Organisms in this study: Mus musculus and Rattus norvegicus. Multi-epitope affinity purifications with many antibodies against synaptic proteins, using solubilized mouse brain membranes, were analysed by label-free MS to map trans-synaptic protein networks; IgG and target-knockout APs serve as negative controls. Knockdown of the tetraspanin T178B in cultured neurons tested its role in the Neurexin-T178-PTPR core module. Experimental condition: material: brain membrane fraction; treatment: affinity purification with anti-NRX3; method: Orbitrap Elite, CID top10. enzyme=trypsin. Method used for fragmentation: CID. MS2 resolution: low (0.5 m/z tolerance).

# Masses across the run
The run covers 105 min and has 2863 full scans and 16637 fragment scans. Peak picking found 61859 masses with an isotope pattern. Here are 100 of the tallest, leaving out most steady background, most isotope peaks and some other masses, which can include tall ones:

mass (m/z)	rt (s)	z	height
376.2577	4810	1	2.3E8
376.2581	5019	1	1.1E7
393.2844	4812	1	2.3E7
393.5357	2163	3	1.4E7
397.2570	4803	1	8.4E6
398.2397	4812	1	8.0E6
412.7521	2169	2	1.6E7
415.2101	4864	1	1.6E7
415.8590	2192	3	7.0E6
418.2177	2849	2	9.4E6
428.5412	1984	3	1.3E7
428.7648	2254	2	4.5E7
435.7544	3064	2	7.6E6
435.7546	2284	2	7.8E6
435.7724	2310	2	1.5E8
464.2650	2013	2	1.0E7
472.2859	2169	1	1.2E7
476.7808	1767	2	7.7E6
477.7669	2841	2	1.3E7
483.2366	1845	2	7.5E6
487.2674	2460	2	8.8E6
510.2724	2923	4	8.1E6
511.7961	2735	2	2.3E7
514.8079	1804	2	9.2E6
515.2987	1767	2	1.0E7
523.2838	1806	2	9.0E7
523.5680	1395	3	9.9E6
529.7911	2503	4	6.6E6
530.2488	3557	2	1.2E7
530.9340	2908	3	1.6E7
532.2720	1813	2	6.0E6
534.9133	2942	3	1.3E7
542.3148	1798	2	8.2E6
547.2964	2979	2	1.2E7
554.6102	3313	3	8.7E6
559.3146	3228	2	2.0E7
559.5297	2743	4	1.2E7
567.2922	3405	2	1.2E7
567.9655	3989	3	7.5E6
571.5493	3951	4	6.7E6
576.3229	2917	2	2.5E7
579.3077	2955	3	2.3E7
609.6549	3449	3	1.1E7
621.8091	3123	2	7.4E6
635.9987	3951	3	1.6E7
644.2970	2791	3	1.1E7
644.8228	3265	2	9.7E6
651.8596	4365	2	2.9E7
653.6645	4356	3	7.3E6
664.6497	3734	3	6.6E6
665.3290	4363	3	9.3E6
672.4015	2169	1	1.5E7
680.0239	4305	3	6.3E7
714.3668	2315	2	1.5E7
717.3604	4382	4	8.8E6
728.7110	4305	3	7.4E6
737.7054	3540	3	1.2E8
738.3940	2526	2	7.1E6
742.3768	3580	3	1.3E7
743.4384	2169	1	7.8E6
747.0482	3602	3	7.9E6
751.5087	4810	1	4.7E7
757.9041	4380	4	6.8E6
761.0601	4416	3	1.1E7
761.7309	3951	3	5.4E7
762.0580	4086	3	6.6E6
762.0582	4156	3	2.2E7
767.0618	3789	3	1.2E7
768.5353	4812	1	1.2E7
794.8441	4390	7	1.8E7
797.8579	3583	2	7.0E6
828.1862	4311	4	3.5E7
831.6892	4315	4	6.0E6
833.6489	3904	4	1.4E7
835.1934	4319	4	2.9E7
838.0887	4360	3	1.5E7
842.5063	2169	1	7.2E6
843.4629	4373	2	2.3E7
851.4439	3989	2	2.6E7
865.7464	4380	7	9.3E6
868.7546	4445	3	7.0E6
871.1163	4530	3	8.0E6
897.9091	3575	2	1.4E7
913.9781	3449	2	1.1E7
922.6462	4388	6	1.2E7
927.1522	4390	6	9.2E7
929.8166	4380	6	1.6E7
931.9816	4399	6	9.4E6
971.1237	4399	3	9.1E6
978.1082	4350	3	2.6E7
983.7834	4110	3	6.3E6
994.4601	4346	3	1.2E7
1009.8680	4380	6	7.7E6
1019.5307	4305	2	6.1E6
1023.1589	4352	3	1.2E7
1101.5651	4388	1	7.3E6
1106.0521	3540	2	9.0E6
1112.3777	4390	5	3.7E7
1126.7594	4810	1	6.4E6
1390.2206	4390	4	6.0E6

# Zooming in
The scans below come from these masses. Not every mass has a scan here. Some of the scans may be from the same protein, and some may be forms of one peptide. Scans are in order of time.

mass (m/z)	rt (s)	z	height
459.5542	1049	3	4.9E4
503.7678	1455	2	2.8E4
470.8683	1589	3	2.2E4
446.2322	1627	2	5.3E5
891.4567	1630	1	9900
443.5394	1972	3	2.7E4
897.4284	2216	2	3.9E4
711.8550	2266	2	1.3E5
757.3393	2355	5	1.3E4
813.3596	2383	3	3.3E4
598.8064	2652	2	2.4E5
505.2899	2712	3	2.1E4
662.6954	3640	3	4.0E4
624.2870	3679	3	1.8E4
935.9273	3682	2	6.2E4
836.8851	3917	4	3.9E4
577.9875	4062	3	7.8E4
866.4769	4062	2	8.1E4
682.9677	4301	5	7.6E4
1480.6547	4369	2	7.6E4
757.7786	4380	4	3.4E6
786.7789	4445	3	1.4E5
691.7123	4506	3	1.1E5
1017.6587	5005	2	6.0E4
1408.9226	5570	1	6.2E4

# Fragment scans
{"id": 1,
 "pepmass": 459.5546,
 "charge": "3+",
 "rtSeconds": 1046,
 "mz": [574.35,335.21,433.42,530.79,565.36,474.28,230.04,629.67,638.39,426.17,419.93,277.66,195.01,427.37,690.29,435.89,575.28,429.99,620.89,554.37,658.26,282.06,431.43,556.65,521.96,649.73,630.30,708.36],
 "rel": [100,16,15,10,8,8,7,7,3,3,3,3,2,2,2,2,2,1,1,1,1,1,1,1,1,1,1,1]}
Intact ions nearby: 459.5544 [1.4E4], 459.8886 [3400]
Leading candidate: TQSIYDDKNHR
Reliability: secure
Runners-up: none
Protein: Excitatory amino acid transporter 2 (Slc1a2, P43006)
Fragment ions: y3 at 426.17; y4++ at 277.66; y5++ at 335.21; y7++ at 474.28; y8++ at 530.79; y9++ at 574.35; y10++ at 638.39; b2 at 230.04

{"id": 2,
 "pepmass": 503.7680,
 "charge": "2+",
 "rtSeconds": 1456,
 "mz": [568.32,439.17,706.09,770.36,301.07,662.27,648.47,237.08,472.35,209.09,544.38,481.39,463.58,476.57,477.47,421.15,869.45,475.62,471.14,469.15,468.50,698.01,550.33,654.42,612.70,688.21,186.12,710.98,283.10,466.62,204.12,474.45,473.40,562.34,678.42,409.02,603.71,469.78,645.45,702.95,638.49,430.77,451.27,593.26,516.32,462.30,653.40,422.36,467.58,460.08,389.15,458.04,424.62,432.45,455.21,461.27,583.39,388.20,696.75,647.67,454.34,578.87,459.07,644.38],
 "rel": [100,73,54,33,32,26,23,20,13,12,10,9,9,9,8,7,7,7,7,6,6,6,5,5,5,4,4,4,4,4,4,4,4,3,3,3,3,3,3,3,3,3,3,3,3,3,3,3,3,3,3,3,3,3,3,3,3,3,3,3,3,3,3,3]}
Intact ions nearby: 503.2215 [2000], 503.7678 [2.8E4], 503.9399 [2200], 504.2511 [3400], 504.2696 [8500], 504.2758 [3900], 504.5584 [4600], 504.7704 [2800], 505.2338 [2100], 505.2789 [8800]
Leading candidate: HVSDPGLPGK
Reliability: secure
Runners-up: none
Protein: Voltage-gated inwardly rectifying potassium channel KCNH7 (Kcnh7, Q9ER47)
Fragment ions: y2 at 204.12; y3 at 301.07; y6 at 568.32; y8 at 770.36; y9 at 869.45; b2 at 237.08; b4 at 439.17; b6 at 593.26; y2-H2O at 186.12; y3-H2O at 283.10; y6-H2O at 550.33; b4-H2O at 421.15; b7-H2O at 688.21; a2 at 209.09

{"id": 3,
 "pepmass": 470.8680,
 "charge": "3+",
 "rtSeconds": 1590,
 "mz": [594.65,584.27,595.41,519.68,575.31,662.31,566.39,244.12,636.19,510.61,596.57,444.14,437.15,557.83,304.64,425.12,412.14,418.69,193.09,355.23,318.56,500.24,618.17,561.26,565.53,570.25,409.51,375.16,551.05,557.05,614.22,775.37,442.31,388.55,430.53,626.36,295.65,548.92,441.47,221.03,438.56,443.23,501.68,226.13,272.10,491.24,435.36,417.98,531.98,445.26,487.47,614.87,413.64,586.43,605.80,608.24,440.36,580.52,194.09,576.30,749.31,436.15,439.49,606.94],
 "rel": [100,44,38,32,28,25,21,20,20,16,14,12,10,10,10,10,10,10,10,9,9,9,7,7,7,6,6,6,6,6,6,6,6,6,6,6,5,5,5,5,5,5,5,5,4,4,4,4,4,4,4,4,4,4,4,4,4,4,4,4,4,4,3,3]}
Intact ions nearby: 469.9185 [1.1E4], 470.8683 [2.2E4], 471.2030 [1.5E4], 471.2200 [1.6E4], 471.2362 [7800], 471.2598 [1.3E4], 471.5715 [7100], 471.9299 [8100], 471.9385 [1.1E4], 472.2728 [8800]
Leading candidate: [+27.9949]-MHDSHLSSDEPK
Reliability: probable
Runners-up: none
Protein: Excitatory amino acid transporter 2 (Slc1a2, P43006)
Fragment ions: y2 at 244.12; y5 at 575.31; y6 at 662.31; y7 at 775.37; y9++ at 500.24; y10++ at 557.83; y11++ at 626.36; b3 at 412.14; b5 at 636.19; b5++ at 318.56; b6 at 749.31; b6++ at 375.16; b7++ at 418.69; b9++ at 519.68; b10++ at 584.27; y2-H2O at 226.13; y3-H2O at 355.23; b5-H2O at 618.17; b9-H2O++ at 510.61; y5 iso1 at 576.30

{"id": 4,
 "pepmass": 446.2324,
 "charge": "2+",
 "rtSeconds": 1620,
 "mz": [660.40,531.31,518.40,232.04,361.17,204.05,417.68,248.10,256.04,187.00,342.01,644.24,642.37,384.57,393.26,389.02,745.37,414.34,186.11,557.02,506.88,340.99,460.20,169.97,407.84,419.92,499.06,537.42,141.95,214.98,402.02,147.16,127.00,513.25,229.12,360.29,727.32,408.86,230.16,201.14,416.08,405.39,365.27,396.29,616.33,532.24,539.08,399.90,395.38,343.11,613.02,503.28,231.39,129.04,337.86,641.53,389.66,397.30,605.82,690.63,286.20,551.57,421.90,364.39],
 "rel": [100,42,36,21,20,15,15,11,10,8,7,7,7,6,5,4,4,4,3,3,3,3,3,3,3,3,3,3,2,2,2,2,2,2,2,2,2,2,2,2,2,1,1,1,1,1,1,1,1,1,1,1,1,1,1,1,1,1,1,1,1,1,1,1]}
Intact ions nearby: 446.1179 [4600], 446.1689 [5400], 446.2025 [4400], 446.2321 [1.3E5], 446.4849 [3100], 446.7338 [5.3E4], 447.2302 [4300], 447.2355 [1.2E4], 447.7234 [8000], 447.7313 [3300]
Leading candidate: GC[+71.0371]EVALTK
Reliability: probable
Runners-up: none
Protein: MKIAA0743 protein (mKIAA0743, Q6ZQ56)
Fragment ions: y1 at 147.16; y2 at 248.10; y5 at 531.31; y6 at 660.40; y7++ at 417.68; b2 at 232.04; b4 at 460.20; b6 at 644.24; b7 at 745.37; y4-H2O at 414.34; y6-H2O at 642.37; a2 at 204.05; b3 or y3 at 361.17; y5 iso1 at 532.24

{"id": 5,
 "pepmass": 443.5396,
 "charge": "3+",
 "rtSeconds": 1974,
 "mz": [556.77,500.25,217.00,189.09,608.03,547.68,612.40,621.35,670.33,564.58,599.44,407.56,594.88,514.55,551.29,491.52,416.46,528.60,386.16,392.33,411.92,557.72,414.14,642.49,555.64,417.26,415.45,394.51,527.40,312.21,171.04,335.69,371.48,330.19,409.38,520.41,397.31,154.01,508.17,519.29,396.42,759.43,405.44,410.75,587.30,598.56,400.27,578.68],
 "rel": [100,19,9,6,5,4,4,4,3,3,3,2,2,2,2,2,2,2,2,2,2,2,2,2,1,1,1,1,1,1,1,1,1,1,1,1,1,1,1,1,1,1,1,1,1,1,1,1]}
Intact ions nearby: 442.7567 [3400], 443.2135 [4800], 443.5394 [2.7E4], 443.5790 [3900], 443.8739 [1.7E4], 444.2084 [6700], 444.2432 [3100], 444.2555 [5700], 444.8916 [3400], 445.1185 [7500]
Leading candidate: SELDTIDS[+27.9949]QHR
Reliability: favoured
Runners-up: none
Protein: Excitatory amino acid transporter 2 (Slc1a2, P43006), if the peptide is right
Fragment ions: y5 at 670.33; y9++ at 556.77; y10++ at 621.35; b2 at 217.00; y10-H2O++ at 612.40; a2 at 189.09; y8++ or b9-H2O++ at 500.25

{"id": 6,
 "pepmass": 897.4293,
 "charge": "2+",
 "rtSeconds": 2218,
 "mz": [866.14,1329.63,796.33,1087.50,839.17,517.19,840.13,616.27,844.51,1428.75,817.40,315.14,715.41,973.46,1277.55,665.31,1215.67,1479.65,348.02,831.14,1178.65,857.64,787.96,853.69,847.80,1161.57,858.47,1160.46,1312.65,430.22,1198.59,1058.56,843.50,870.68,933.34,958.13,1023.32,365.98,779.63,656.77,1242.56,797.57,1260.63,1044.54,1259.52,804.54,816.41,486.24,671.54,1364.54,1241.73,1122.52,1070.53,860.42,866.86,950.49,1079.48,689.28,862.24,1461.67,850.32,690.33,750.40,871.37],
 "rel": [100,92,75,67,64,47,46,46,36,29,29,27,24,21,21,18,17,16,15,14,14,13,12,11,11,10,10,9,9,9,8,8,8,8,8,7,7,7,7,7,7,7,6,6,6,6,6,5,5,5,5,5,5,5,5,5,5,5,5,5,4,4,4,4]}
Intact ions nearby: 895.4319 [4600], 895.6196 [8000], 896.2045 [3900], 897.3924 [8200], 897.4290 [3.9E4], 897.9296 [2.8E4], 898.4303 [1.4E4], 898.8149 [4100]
Leading candidate: TTYVNQNEEVVSDPAK
Reliability: secure
Runners-up: none
Protein: Voltage-gated inwardly rectifying potassium channel KCNH7 (Kcnh7, Q9ER47)
Fragment ions: y3 at 315.14; y4 at 430.22; y5 at 517.19; y6 at 616.27; y7 at 715.41; y8 at 844.51; y9 at 973.46; y10 at 1087.50; y11 at 1215.67; y12 at 1329.63; y12++ at 665.31; y13 at 1428.75; y14++ at 796.33; b8 at 950.49; b9 at 1079.48; b10 at 1178.65; b11 at 1277.55; b12 at 1364.54; b13 at 1479.65; y10-NH3 at 1070.53; y11-NH3 at 1198.59; y12-NH3 at 1312.65; b3-H2O at 348.02; b6-H2O at 689.28; b8-NH3 at 933.34; b10-H2O at 1160.46; b10-NH3 at 1161.57; b11-H2O at 1259.52; b11-NH3 at 1260.63; b13-H2O at 1461.67

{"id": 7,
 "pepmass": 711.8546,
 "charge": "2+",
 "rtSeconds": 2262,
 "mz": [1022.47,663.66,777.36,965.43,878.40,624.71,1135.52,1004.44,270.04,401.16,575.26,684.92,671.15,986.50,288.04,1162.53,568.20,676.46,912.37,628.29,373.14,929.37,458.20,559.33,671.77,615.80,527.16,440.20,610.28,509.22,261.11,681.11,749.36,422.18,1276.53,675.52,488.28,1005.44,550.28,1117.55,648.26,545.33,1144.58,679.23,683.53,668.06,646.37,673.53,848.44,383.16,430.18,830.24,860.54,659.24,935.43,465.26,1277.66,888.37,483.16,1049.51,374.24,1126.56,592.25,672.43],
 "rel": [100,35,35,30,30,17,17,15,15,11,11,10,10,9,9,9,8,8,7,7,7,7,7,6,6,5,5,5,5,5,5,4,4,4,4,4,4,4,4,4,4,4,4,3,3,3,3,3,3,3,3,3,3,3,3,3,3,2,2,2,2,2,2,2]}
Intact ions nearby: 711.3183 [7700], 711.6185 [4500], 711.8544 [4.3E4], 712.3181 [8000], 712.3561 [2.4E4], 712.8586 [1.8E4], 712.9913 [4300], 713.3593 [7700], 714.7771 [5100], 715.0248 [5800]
Leading candidate: SSLLGSTSDSNLNK
Reliability: secure
Runners-up: none
Protein: Voltage-gated inwardly rectifying potassium channel KCNH7 (Kcnh7, Q9ER47)
Fragment ions: y2 at 261.11; y3 at 374.24; y4 at 488.28; y5 at 575.26; y7 at 777.36; y8 at 878.40; y9 at 965.43; y9++ at 483.16; y10 at 1022.47; y11 at 1135.52; y11++ at 568.20; y12++ at 624.71; b3 at 288.04; b4 at 401.16; b5 at 458.20; b6 at 545.33; b7 at 646.37; b9 at 848.44; b10 at 935.43; b11 at 1049.51; b12 at 1162.53; b13 at 1276.53; y10-H2O at 1004.44; y11-H2O at 1117.55; b3-H2O at 270.04; b4-H2O at 383.16; b5-H2O at 440.20; b6-H2O at 527.16; b7-H2O at 628.29; b12-H2O at 1144.58; a4 at 373.14; a5 at 430.18; b13 iso1 at 1277.66

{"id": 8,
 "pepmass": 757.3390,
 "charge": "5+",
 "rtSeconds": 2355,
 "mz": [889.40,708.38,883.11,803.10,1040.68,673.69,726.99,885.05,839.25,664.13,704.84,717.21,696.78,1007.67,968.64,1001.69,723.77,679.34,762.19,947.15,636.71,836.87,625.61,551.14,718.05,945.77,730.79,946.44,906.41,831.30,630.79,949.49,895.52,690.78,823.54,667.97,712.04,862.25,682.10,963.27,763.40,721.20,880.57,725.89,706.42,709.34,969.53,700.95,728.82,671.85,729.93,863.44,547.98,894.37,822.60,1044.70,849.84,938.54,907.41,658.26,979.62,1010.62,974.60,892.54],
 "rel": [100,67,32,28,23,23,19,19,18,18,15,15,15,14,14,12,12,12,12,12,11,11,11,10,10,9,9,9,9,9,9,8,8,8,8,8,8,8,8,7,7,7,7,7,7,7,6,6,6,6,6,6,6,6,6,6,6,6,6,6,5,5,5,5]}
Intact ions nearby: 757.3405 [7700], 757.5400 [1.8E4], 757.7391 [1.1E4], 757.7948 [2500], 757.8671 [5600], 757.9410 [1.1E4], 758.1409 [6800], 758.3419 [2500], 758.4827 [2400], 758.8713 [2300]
Leading candidate: TQSIYDDKNHRESNSN[+0.9840]QC[+57.0215]VYAAHNSVVIDEC[+57.0215]K
Reliability: outside chance
Runners-up: TQSIYDDKN[+0.9840]HRESNSNQC[+57.0215]VYAAHNSVVIDEC[+57.0215]K (outside chance); TQSIYDDKNHRESN[+0.9840]SNQC[+57.0215]VYAAHNSVVIDEC[+57.0215]K (outside chance); TQ[+0.9840]SIYDDKNHRESNSNQC[+57.0215]VYAAHNSVVIDEC[+57.0215]K (outside chance)
Positional isomers that this scan does not fully resolve.
Protein: Excitatory amino acid transporter 2 (Slc1a2, P43006), if the peptide is right
Fragment ions (first sequence): y4 at 551.14; y5 at 664.13; y7 at 862.25; y8 at 949.49; y15++ at 883.11; y16++ at 947.15; b6 at 708.38; b16++ or b24+++ at 945.77; b6 iso1 at 709.34

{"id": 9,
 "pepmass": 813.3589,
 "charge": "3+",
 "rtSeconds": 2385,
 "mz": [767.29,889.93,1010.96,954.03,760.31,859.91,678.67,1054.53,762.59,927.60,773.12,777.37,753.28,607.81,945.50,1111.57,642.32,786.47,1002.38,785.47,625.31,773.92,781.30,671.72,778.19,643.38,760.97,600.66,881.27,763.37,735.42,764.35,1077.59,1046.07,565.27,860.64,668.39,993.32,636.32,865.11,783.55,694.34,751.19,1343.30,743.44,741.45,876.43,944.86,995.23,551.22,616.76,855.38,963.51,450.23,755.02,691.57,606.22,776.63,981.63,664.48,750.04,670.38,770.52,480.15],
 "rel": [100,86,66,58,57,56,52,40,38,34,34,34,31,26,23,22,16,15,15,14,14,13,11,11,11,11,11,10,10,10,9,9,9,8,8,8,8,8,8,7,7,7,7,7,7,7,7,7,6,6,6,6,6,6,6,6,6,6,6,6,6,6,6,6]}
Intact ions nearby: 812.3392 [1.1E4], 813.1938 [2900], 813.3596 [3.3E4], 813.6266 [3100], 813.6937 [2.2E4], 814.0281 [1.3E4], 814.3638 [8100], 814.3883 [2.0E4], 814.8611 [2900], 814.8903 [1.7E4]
Leading candidate: ESNSNQC[+57.0215]VYAAHNSVVIDEC[+71.0371]K
Reliability: favoured
Runners-up: none
Protein: Excitatory amino acid transporter 2 (Slc1a2, P43006), if the peptide is right
Fragment ions: y3 at 450.23; y4 at 565.27; y6 at 777.37; y7 at 876.43; y8 at 963.51; y9 at 1077.59; y10++ at 607.81; y12++ at 678.67; y13++ at 760.31; y15++ at 889.93; y16++ at 954.03; y17++ at 1010.96; y18++ at 1054.53; y19++ at 1111.57; b18++ at 995.23; b6-H2O at 642.32; b16++ or y15-H2O++ at 881.27; y8-H2O or y16-NH3++ at 945.50; y6 iso1 at 778.19

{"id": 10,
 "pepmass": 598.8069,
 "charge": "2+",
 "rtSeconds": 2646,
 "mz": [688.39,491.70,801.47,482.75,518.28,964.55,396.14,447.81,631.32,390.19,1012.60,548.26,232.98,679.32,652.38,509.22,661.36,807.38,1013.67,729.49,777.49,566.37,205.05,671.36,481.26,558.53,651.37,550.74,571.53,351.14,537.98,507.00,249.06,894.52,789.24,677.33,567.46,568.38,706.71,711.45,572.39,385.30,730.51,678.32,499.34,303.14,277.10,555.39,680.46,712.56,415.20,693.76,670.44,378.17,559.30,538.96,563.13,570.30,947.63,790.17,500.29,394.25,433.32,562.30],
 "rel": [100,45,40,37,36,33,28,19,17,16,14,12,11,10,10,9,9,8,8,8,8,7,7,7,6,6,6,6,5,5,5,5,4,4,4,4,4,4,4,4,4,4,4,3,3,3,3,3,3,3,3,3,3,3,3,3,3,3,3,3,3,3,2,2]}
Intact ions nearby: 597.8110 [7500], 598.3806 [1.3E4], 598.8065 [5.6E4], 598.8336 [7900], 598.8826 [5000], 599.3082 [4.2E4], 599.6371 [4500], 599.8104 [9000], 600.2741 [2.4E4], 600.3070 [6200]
Leading candidate: TMYLGIQSQR
Reliability: secure
Runners-up: none
Protein: XK-related protein 6 (Xkr6, E9Q6C8)
Fragment ions: y2 at 303.14; y3 at 390.19; y4 at 518.28; y5 at 631.32; y6 at 688.39; y7 at 801.47; y8 at 964.55; y8++ at 482.75; b2 at 232.98; b3 at 396.14; b4 at 509.22; b5 at 566.37; b6 at 679.32; b7 at 807.38; b8 at 894.52; y6-H2O at 670.44; y6-NH3 at 671.36; b3-H2O at 378.17; b6-H2O at 661.36; a2 at 205.05; a4 at 481.26; a6 at 651.37; b5-H2O or y9++ at 548.26; b6 iso1 at 680.46

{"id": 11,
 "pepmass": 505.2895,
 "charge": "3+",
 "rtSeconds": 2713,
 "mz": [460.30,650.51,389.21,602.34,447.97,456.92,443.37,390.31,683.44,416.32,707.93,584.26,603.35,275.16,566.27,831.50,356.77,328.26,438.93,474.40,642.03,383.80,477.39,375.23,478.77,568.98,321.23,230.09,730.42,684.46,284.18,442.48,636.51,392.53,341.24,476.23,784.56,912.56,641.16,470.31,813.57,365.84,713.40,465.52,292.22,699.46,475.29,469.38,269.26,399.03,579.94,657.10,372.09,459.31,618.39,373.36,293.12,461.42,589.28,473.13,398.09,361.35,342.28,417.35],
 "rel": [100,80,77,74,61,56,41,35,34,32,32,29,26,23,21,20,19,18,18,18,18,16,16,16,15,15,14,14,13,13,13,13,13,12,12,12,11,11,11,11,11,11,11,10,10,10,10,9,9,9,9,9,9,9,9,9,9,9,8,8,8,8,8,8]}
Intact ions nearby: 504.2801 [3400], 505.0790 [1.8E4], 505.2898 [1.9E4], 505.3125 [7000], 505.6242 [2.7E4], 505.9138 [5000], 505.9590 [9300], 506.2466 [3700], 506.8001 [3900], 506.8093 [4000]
Leading candidate: unknown

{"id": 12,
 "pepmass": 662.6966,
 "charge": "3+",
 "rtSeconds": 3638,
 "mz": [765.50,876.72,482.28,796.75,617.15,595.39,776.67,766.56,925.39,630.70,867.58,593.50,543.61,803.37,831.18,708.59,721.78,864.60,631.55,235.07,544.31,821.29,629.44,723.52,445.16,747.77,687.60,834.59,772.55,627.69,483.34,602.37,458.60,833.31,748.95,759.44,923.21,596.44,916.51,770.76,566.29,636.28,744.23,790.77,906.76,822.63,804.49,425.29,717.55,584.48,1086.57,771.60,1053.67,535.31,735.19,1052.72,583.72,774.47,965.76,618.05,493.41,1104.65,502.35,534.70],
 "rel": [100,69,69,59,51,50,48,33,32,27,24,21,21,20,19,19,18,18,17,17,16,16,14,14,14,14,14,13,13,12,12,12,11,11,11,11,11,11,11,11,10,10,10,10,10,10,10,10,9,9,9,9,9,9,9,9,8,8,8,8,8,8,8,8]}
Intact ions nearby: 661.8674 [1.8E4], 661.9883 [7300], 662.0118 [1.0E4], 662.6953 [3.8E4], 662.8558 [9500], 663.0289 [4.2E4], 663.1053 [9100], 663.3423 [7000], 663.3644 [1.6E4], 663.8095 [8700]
Leading candidate: HPSLPDSSLSTVGILGLHR
Reliability: secure
Runners-up: none
Protein: Voltage-gated inwardly rectifying potassium channel KCNH7 (Kcnh7, Q9ER47)
Fragment ions: y3 at 425.29; y4 at 482.28; y5 at 595.39; y6 at 708.59; y7 at 765.50; y8 at 864.60; y10 at 1052.72; y11++ at 583.72; y15++ at 776.67; y16++ at 833.31; y17++ at 876.72; y18++ at 925.39; y18+++ at 617.15; b2 at 235.07; b18++ at 906.76; b8-H2O at 803.37; b10-H2O++ at 502.35; b11-H2O at 1104.65; b12-H2O++ at 602.37; b16-H2O++ at 772.55; y5 iso1 at 596.44; y7 iso1 at 766.56; b8-H2O iso1 at 804.49

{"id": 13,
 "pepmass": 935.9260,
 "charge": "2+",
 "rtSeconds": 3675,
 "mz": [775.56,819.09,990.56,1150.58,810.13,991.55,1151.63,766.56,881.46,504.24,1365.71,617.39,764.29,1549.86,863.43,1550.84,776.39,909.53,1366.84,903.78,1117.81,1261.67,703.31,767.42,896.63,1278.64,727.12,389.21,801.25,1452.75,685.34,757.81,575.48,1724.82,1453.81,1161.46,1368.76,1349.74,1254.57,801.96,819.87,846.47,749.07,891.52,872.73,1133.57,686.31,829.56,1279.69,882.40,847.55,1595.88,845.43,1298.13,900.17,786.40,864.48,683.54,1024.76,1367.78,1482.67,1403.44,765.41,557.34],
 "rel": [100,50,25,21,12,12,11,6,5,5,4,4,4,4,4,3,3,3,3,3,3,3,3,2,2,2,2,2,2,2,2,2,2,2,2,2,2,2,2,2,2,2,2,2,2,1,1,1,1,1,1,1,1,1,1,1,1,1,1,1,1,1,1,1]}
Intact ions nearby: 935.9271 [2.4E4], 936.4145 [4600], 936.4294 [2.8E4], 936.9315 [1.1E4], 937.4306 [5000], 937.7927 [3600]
Leading candidate: SFSPSSQC[+57.0215]PEFLDLEK
Reliability: secure
Runners-up: none
Protein: Voltage-gated inwardly rectifying potassium channel KCNH7 (Kcnh7, Q9ER47)
Fragment ions: y3 at 389.21; y4 at 504.24; y5 at 617.39; y8 at 990.56; y9 at 1150.58; y10 at 1278.64; y11 at 1365.71; y12 at 1452.75; y12++ at 727.12; y13 at 1549.86; y13++ at 775.56; y14++ at 819.09; b8 at 881.46; b11 at 1254.57; b13 at 1482.67; b15 at 1724.82; y10-NH3 at 1261.67; y13-H2O++ at 766.56; y14-H2O++ at 810.13; b7-H2O at 703.31; b8-H2O at 863.43; b8-H2O iso1 at 864.48; b8 iso1 at 882.40; y8 iso1 at 991.55; y9 iso1 at 1151.63; y10 iso1 at 1279.69; y11 iso1 at 1366.84; y12 iso1 at 1453.81; y13 iso1 at 1550.84

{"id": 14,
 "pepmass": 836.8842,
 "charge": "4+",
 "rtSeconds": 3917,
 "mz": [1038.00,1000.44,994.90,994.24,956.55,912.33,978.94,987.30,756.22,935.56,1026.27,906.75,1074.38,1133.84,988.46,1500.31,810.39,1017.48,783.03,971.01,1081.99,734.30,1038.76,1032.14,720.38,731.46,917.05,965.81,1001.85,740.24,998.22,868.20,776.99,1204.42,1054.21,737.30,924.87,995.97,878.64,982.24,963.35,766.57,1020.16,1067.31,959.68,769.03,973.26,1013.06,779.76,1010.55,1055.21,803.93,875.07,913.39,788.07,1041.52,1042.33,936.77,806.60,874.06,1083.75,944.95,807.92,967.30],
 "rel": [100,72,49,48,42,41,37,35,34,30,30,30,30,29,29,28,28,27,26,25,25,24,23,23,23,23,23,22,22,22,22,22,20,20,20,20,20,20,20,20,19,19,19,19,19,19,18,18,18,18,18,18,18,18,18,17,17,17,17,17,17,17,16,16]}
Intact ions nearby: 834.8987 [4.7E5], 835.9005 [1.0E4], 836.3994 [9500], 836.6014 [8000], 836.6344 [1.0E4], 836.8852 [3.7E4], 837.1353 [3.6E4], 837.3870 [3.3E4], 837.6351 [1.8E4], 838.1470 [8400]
Leading candidate: no reliable match

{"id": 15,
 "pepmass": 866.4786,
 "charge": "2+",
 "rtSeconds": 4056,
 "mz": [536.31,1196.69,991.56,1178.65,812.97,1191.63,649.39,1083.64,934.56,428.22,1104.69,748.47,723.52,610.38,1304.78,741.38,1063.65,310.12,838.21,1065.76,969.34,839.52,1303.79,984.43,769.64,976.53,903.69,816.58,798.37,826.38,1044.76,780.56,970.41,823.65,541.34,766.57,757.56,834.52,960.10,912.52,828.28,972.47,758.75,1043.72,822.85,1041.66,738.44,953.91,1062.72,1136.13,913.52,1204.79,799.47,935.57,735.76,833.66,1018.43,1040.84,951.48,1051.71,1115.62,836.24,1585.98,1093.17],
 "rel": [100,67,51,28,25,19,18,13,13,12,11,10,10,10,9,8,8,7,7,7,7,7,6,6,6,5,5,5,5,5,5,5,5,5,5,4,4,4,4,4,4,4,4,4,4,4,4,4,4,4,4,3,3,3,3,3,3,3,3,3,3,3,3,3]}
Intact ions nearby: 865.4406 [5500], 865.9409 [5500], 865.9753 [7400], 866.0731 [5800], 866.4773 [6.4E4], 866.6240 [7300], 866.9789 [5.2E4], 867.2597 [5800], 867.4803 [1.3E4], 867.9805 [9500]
Leading candidate: VTQVLSLGADVLPEYK
Reliability: secure
Runners-up: none
Protein: Voltage-gated inwardly rectifying potassium channel KCNH7 (Kcnh7, Q9ER47) (or a close relative)
Fragment ions: y2 at 310.12; y4 at 536.31; y5 at 649.39; y6 at 748.47; y8 at 934.56; y9 at 991.56; y10 at 1104.69; y11 at 1191.63; y12 at 1304.78; y14++ at 766.57; b4 at 428.22; b5 at 541.34; b7 at 741.38; b8 at 798.37; b10 at 984.43; b11 at 1083.64; b12 at 1196.69; b15 at 1585.98; b6-H2O at 610.38; b7-H2O at 723.52; b8-H2O at 780.56; b11-H2O at 1065.76; b12-H2O at 1178.65; b8 iso1 at 799.47; y8 iso1 at 935.57

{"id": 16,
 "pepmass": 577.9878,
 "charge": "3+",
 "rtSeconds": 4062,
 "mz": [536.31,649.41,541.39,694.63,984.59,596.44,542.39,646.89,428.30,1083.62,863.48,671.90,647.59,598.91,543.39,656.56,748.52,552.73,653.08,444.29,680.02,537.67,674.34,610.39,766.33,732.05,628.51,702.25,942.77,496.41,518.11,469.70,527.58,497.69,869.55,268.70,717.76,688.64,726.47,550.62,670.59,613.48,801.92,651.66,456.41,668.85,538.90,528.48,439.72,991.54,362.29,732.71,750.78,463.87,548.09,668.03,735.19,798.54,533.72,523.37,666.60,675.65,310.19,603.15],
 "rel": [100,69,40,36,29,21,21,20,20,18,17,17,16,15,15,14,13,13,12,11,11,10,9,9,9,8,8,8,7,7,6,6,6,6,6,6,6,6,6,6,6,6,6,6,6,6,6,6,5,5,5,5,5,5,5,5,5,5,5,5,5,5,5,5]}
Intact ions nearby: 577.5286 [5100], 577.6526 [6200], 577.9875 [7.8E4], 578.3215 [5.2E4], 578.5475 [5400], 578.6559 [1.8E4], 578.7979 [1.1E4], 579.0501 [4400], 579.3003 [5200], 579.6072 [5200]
Same neutral mass as scan 15, at another charge and at about the same time. Recurring here: scan 15's b10, b11, y2, y4, y5, y6, y9 and y14++.
Leading candidate: VTQVLSLGADVLPEYK
Reliability: secure
Runners-up: none
Protein: Voltage-gated inwardly rectifying potassium channel KCNH7 (Kcnh7, Q9ER47) (or a close relative)
Fragment ions: y2 at 310.19; y4 at 536.31; y4++ at 268.70; y5 at 649.41; y6 at 748.52; y7 at 863.48; y9 at 991.54; y9++ at 496.41; y10++ at 552.73; y11++ at 596.44; y12++ at 653.08; y14++ at 766.33; b4 at 428.30; b5 at 541.39; b6 at 628.51; b8 at 798.54; b9 at 869.55; b10 at 984.59; b11 at 1083.62; b12++ at 598.91; b13++ at 647.59; b5-H2O at 523.37; b6-H2O at 610.39

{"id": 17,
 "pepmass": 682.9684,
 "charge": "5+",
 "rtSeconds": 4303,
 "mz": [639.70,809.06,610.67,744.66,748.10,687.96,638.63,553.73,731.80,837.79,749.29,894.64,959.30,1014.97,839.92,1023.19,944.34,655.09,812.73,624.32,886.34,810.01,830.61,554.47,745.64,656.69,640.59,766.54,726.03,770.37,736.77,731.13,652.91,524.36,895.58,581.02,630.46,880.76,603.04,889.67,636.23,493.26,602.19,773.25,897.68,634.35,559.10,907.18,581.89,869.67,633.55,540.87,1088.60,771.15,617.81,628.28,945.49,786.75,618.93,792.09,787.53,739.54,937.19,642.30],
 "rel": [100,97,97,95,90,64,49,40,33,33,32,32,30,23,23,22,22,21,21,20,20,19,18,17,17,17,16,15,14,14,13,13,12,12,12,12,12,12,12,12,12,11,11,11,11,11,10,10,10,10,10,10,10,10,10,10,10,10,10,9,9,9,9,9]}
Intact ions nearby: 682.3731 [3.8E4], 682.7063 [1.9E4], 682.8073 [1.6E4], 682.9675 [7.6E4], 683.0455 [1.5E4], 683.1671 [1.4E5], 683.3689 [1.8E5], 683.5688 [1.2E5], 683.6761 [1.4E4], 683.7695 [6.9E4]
Leading candidate: IQVRLGEHNIN[+0.9840]VLEGNEQFIDAANIIKHPK
Reliability: favoured
Runners-up: IQVRLGEHN[+0.9840]INVLEGNEQFIDAANIIKHPK (outside chance); IQ[+0.9840]VRLGEHNINVLEGNEQFIDAANIIKHPK (outside chance)
Positional isomers that this scan does not fully resolve.
Protein: trypsin (Try10, Q792Z1)
Fragment ions (first sequence): y10++ at 553.73; y13++ at 748.10; y15++ at 869.67; b9++ at 524.36; b10++ at 581.02; b11++ at 638.63; b12++ at 687.96; b13++ at 744.66; b14++ at 809.06; b15++ at 837.79; b16++ at 894.64; b17++ at 959.30; b17+++ at 639.70; b18++ at 1023.19; b19+++ at 731.80; y11++ or b5 at 610.67

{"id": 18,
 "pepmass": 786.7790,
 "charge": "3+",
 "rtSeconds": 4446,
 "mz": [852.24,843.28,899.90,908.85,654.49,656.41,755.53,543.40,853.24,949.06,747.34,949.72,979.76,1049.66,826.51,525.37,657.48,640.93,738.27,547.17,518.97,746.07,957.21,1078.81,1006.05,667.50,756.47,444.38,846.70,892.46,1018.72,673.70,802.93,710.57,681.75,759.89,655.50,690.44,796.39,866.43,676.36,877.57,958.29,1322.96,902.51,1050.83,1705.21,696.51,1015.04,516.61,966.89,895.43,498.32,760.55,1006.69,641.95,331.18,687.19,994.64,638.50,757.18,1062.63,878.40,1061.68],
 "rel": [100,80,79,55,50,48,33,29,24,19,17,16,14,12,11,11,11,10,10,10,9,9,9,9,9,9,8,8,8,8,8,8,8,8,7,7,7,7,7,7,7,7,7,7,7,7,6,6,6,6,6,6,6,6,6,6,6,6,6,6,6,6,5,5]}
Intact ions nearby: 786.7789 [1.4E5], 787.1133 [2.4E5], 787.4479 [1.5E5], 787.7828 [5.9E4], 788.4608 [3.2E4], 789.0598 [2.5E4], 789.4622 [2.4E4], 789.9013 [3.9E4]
Leading candidate: SGGELVIPLLVEDPLATPPIATR
Reliability: secure
Runners-up: none
Protein: Neurexin-3 (Nrxn3, A0A8I6GKL9, Rattus norvegicus)
Fragment ions: y6 at 654.49; y7 at 755.53; y8 at 826.51; y10++ at 518.97; y12++ at 640.93; y13++ at 690.44; y14++ at 747.34; y16++ at 852.24; y17++ at 908.85; b4 at 331.18; b5 at 444.38; b6 at 543.40; b7 at 656.41; b10 at 979.76; b11 at 1078.81; b14++ at 710.57; b20++ at 1006.69; y10-H2O at 1018.72; y16-H2O++ at 843.28; y17-H2O++ at 899.90; y18-H2O++ at 949.06; b6-H2O at 525.37; b7-H2O at 638.50; y6 iso1 at 655.50; b7 iso1 at 657.48; y7 iso1 at 756.47

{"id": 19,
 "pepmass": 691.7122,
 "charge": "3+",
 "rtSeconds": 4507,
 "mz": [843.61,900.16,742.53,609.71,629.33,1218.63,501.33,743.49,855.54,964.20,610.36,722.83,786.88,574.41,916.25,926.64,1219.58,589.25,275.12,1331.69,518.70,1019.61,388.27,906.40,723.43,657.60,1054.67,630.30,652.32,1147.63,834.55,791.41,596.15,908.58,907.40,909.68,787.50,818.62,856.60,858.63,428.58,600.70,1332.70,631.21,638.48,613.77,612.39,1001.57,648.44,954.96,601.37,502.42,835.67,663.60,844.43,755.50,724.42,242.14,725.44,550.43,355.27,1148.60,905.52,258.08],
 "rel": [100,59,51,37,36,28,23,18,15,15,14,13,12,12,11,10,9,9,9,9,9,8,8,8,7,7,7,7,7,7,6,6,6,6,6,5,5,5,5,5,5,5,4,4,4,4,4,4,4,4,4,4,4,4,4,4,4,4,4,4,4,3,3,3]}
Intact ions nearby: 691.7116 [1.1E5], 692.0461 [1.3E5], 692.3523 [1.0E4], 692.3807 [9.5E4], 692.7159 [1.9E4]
Leading candidate: LESQMTTDIQAILQLLQK
Reliability: secure
Runners-up: none
Protein: Voltage-gated inwardly rectifying potassium channel KCNH7 (Kcnh7, Q9ER47)
Fragment ions: y2 at 275.12; y3 at 388.27; y4 at 501.33; y5 at 629.33; y6 at 742.53; y7 at 855.54; y8 at 926.64; y9 at 1054.67; y16++ at 916.25; b5 at 589.25; b7 at 791.41; b8 at 906.40; b9 at 1019.61; b10 at 1147.63; b10++ at 574.41; b11 at 1218.63; b11++ at 609.71; b12 at 1331.69; b13++ at 722.83; b14++ at 786.88; b15++ at 843.61; b16++ at 900.16; b17++ at 964.20; y5-NH3 at 612.39; y8-H2O at 908.58; b15-H2O++ at 834.55; y4 iso1 at 502.42; y5 iso1 at 630.30; y6 iso1 at 743.49; y7 iso1 at 856.60; b8 iso1 at 907.40; b10 iso1 at 1148.60; b11 iso1 at 1219.58; b12 iso1 at 1332.70

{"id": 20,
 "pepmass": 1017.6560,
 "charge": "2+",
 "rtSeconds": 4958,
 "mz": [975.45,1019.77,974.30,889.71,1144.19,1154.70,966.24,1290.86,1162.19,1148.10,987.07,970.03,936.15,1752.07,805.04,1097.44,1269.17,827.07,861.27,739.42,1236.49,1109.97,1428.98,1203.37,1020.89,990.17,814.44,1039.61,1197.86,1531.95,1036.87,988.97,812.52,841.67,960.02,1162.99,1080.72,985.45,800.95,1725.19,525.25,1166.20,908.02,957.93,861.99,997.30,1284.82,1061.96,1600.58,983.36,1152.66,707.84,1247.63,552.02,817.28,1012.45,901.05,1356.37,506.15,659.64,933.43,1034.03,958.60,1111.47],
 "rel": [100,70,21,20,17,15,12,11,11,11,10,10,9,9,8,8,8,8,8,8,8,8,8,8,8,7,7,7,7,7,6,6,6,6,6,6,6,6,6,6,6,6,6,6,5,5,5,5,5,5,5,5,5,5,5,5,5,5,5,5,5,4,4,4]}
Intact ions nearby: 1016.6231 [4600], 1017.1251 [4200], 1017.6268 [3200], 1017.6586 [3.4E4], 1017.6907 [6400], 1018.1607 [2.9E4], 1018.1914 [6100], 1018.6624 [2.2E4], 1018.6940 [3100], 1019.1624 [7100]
Leading candidate: no peptide assigned

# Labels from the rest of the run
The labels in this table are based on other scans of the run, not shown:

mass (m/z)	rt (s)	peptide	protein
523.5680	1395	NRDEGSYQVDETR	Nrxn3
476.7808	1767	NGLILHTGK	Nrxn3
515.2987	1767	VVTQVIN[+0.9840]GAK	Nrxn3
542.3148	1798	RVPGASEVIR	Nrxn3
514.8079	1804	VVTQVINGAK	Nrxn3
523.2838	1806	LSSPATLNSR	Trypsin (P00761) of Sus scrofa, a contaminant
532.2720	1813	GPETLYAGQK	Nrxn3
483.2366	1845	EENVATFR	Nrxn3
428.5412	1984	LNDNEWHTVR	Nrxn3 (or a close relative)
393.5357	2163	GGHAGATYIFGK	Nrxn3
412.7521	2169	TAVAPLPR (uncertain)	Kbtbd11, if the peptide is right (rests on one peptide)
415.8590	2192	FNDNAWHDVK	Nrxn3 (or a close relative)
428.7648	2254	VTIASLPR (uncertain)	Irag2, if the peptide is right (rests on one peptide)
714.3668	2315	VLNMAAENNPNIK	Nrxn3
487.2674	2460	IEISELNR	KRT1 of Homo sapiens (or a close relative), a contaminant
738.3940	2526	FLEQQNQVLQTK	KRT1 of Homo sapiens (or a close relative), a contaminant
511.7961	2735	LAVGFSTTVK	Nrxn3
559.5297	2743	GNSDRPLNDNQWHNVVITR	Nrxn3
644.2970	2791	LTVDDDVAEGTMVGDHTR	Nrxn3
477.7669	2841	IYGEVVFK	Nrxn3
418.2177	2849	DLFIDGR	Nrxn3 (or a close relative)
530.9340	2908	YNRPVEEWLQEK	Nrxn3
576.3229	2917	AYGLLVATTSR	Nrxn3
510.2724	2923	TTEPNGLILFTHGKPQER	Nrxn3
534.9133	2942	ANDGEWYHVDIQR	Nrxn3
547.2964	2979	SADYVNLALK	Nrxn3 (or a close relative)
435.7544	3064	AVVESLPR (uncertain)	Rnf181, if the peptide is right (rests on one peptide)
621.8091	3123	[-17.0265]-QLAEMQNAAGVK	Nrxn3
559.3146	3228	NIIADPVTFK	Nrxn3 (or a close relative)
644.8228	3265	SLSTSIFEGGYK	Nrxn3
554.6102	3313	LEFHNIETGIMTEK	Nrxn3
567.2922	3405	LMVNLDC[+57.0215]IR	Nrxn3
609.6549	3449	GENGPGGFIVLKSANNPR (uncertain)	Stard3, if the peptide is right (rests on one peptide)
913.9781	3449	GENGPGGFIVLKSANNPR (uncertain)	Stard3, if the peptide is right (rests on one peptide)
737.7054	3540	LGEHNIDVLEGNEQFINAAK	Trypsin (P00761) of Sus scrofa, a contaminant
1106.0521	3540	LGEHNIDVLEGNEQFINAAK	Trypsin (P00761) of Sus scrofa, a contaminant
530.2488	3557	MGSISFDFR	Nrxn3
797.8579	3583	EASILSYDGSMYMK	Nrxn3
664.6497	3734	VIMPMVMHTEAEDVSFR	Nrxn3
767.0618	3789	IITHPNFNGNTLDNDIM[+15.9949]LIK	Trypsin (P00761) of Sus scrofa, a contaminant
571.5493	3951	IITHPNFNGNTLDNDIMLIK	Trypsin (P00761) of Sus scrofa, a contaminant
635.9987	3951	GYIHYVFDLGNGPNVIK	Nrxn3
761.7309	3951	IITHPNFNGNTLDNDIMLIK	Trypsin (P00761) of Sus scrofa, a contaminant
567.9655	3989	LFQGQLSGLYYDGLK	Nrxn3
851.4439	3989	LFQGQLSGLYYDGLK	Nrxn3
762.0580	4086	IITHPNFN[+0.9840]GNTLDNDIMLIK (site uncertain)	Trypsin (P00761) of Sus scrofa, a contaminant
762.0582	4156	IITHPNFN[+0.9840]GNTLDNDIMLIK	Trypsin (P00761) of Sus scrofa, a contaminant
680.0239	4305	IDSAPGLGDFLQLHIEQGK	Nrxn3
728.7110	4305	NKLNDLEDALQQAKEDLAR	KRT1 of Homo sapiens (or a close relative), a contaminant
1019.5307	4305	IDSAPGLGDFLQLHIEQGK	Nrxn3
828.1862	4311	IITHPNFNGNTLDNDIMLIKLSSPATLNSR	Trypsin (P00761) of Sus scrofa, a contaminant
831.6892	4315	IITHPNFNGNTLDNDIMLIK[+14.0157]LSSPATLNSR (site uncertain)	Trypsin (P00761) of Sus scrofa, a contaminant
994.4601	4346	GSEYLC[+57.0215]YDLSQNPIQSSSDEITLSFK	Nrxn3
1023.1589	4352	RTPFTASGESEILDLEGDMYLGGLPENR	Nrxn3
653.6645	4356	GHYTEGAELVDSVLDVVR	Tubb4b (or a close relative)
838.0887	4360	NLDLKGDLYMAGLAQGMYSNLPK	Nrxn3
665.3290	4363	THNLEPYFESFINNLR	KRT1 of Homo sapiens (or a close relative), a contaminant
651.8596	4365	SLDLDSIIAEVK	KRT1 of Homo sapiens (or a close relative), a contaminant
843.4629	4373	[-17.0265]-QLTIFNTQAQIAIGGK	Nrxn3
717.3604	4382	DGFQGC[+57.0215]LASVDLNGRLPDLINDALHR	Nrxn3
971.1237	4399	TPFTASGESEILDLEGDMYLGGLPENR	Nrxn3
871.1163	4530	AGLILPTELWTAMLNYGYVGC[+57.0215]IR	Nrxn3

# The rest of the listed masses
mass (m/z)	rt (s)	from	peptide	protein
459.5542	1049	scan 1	TQSIYDDKNHR	Slc1a2
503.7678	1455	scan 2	HVSDPGLPGK	Kcnh7
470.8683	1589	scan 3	[+27.9949]-MHDSHLSSDEPK	Slc1a2
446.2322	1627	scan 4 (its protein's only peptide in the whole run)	GC[+71.0371]EVALTK	MKIAA0743 protein (Q6ZQ56) (rests on one peptide)
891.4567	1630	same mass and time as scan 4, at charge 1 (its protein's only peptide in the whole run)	GC[+71.0371]EVALTK	MKIAA0743 protein (Q6ZQ56) (rests on one peptide)
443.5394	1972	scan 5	SELDTIDS[+27.9949]QHR (uncertain)	Slc1a2, if the peptide is right
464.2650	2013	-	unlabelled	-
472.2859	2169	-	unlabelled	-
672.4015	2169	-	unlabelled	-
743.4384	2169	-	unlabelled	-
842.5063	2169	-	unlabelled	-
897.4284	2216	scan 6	TTYVNQNEEVVSDPAK	Kcnh7
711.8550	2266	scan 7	SSLLGSTSDSNLNK	Kcnh7
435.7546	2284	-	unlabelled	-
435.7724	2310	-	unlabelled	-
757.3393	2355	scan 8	TQSIYDDKNHRESNSN[+0.9840]QC[+57.0215]VYAAHNSVVIDEC[+57.0215]K (only a guess)	Slc1a2, if the peptide is right
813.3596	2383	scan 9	ESNSNQC[+57.0215]VYAAHNSVVIDEC[+71.0371]K (uncertain)	Slc1a2, if the peptide is right
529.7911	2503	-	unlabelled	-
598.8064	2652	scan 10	TMYLGIQSQR	Xkr6
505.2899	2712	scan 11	unlabelled	-
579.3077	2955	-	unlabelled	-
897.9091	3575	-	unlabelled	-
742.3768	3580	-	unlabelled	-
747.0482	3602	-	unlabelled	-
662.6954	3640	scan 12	HPSLPDSSLSTVGILGLHR	Kcnh7
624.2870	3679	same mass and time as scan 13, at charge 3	SFSPSSQC[+57.0215]PEFLDLEK	Kcnh7
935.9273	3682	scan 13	SFSPSSQC[+57.0215]PEFLDLEK	Kcnh7
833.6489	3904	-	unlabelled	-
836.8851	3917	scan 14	unlabelled	-
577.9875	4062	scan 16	VTQVLSLGADVLPEYK	Kcnh7 (or a close relative)
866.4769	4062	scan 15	VTQVLSLGADVLPEYK	Kcnh7 (or a close relative)
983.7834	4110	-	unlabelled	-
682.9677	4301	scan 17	IQVRLGEHNIN[+0.9840]VLEGNEQFIDAANIIKHPK (site uncertain)	Try10
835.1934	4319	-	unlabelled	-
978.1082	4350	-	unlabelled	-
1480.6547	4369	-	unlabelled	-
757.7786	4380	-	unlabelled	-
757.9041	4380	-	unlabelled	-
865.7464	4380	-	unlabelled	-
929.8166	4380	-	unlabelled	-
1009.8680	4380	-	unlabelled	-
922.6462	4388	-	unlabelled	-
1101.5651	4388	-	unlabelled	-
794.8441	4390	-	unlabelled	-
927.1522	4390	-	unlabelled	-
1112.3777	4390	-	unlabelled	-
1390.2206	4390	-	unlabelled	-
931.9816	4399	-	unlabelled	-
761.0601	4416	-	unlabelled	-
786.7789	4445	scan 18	SGGELVIPLLVEDPLATPPIATR	Nrxn3
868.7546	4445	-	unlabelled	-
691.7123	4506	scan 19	LESQMTTDIQAILQLLQK	Kcnh7
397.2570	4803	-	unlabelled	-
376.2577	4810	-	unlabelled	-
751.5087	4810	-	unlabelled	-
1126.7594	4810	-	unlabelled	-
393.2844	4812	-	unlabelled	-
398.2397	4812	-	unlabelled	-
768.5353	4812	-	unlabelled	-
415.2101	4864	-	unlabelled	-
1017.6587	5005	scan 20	unlabelled	-
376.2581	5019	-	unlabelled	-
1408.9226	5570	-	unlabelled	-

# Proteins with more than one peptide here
- Scans 1 and 3: 2 peptides of Excitatory amino acid transporter 2 (Slc1a2, P43006). These scans cover residues 18-29 and 518-528 of its 572 residues. Scans 5, 8 and 9 may belong here too.
- Scans 2, 6, 7, 12, 13, 15, 16 and 19: 7 peptides of Voltage-gated inwardly rectifying potassium channel KCNH7 (Kcnh7, Q9ER47). These scans cover residues 312-325, 374-389, 472-487, 1044-1061, 1101-1116 and 1167-1195 of its 1195 residues. 1 of the peptides could also come from a close relative.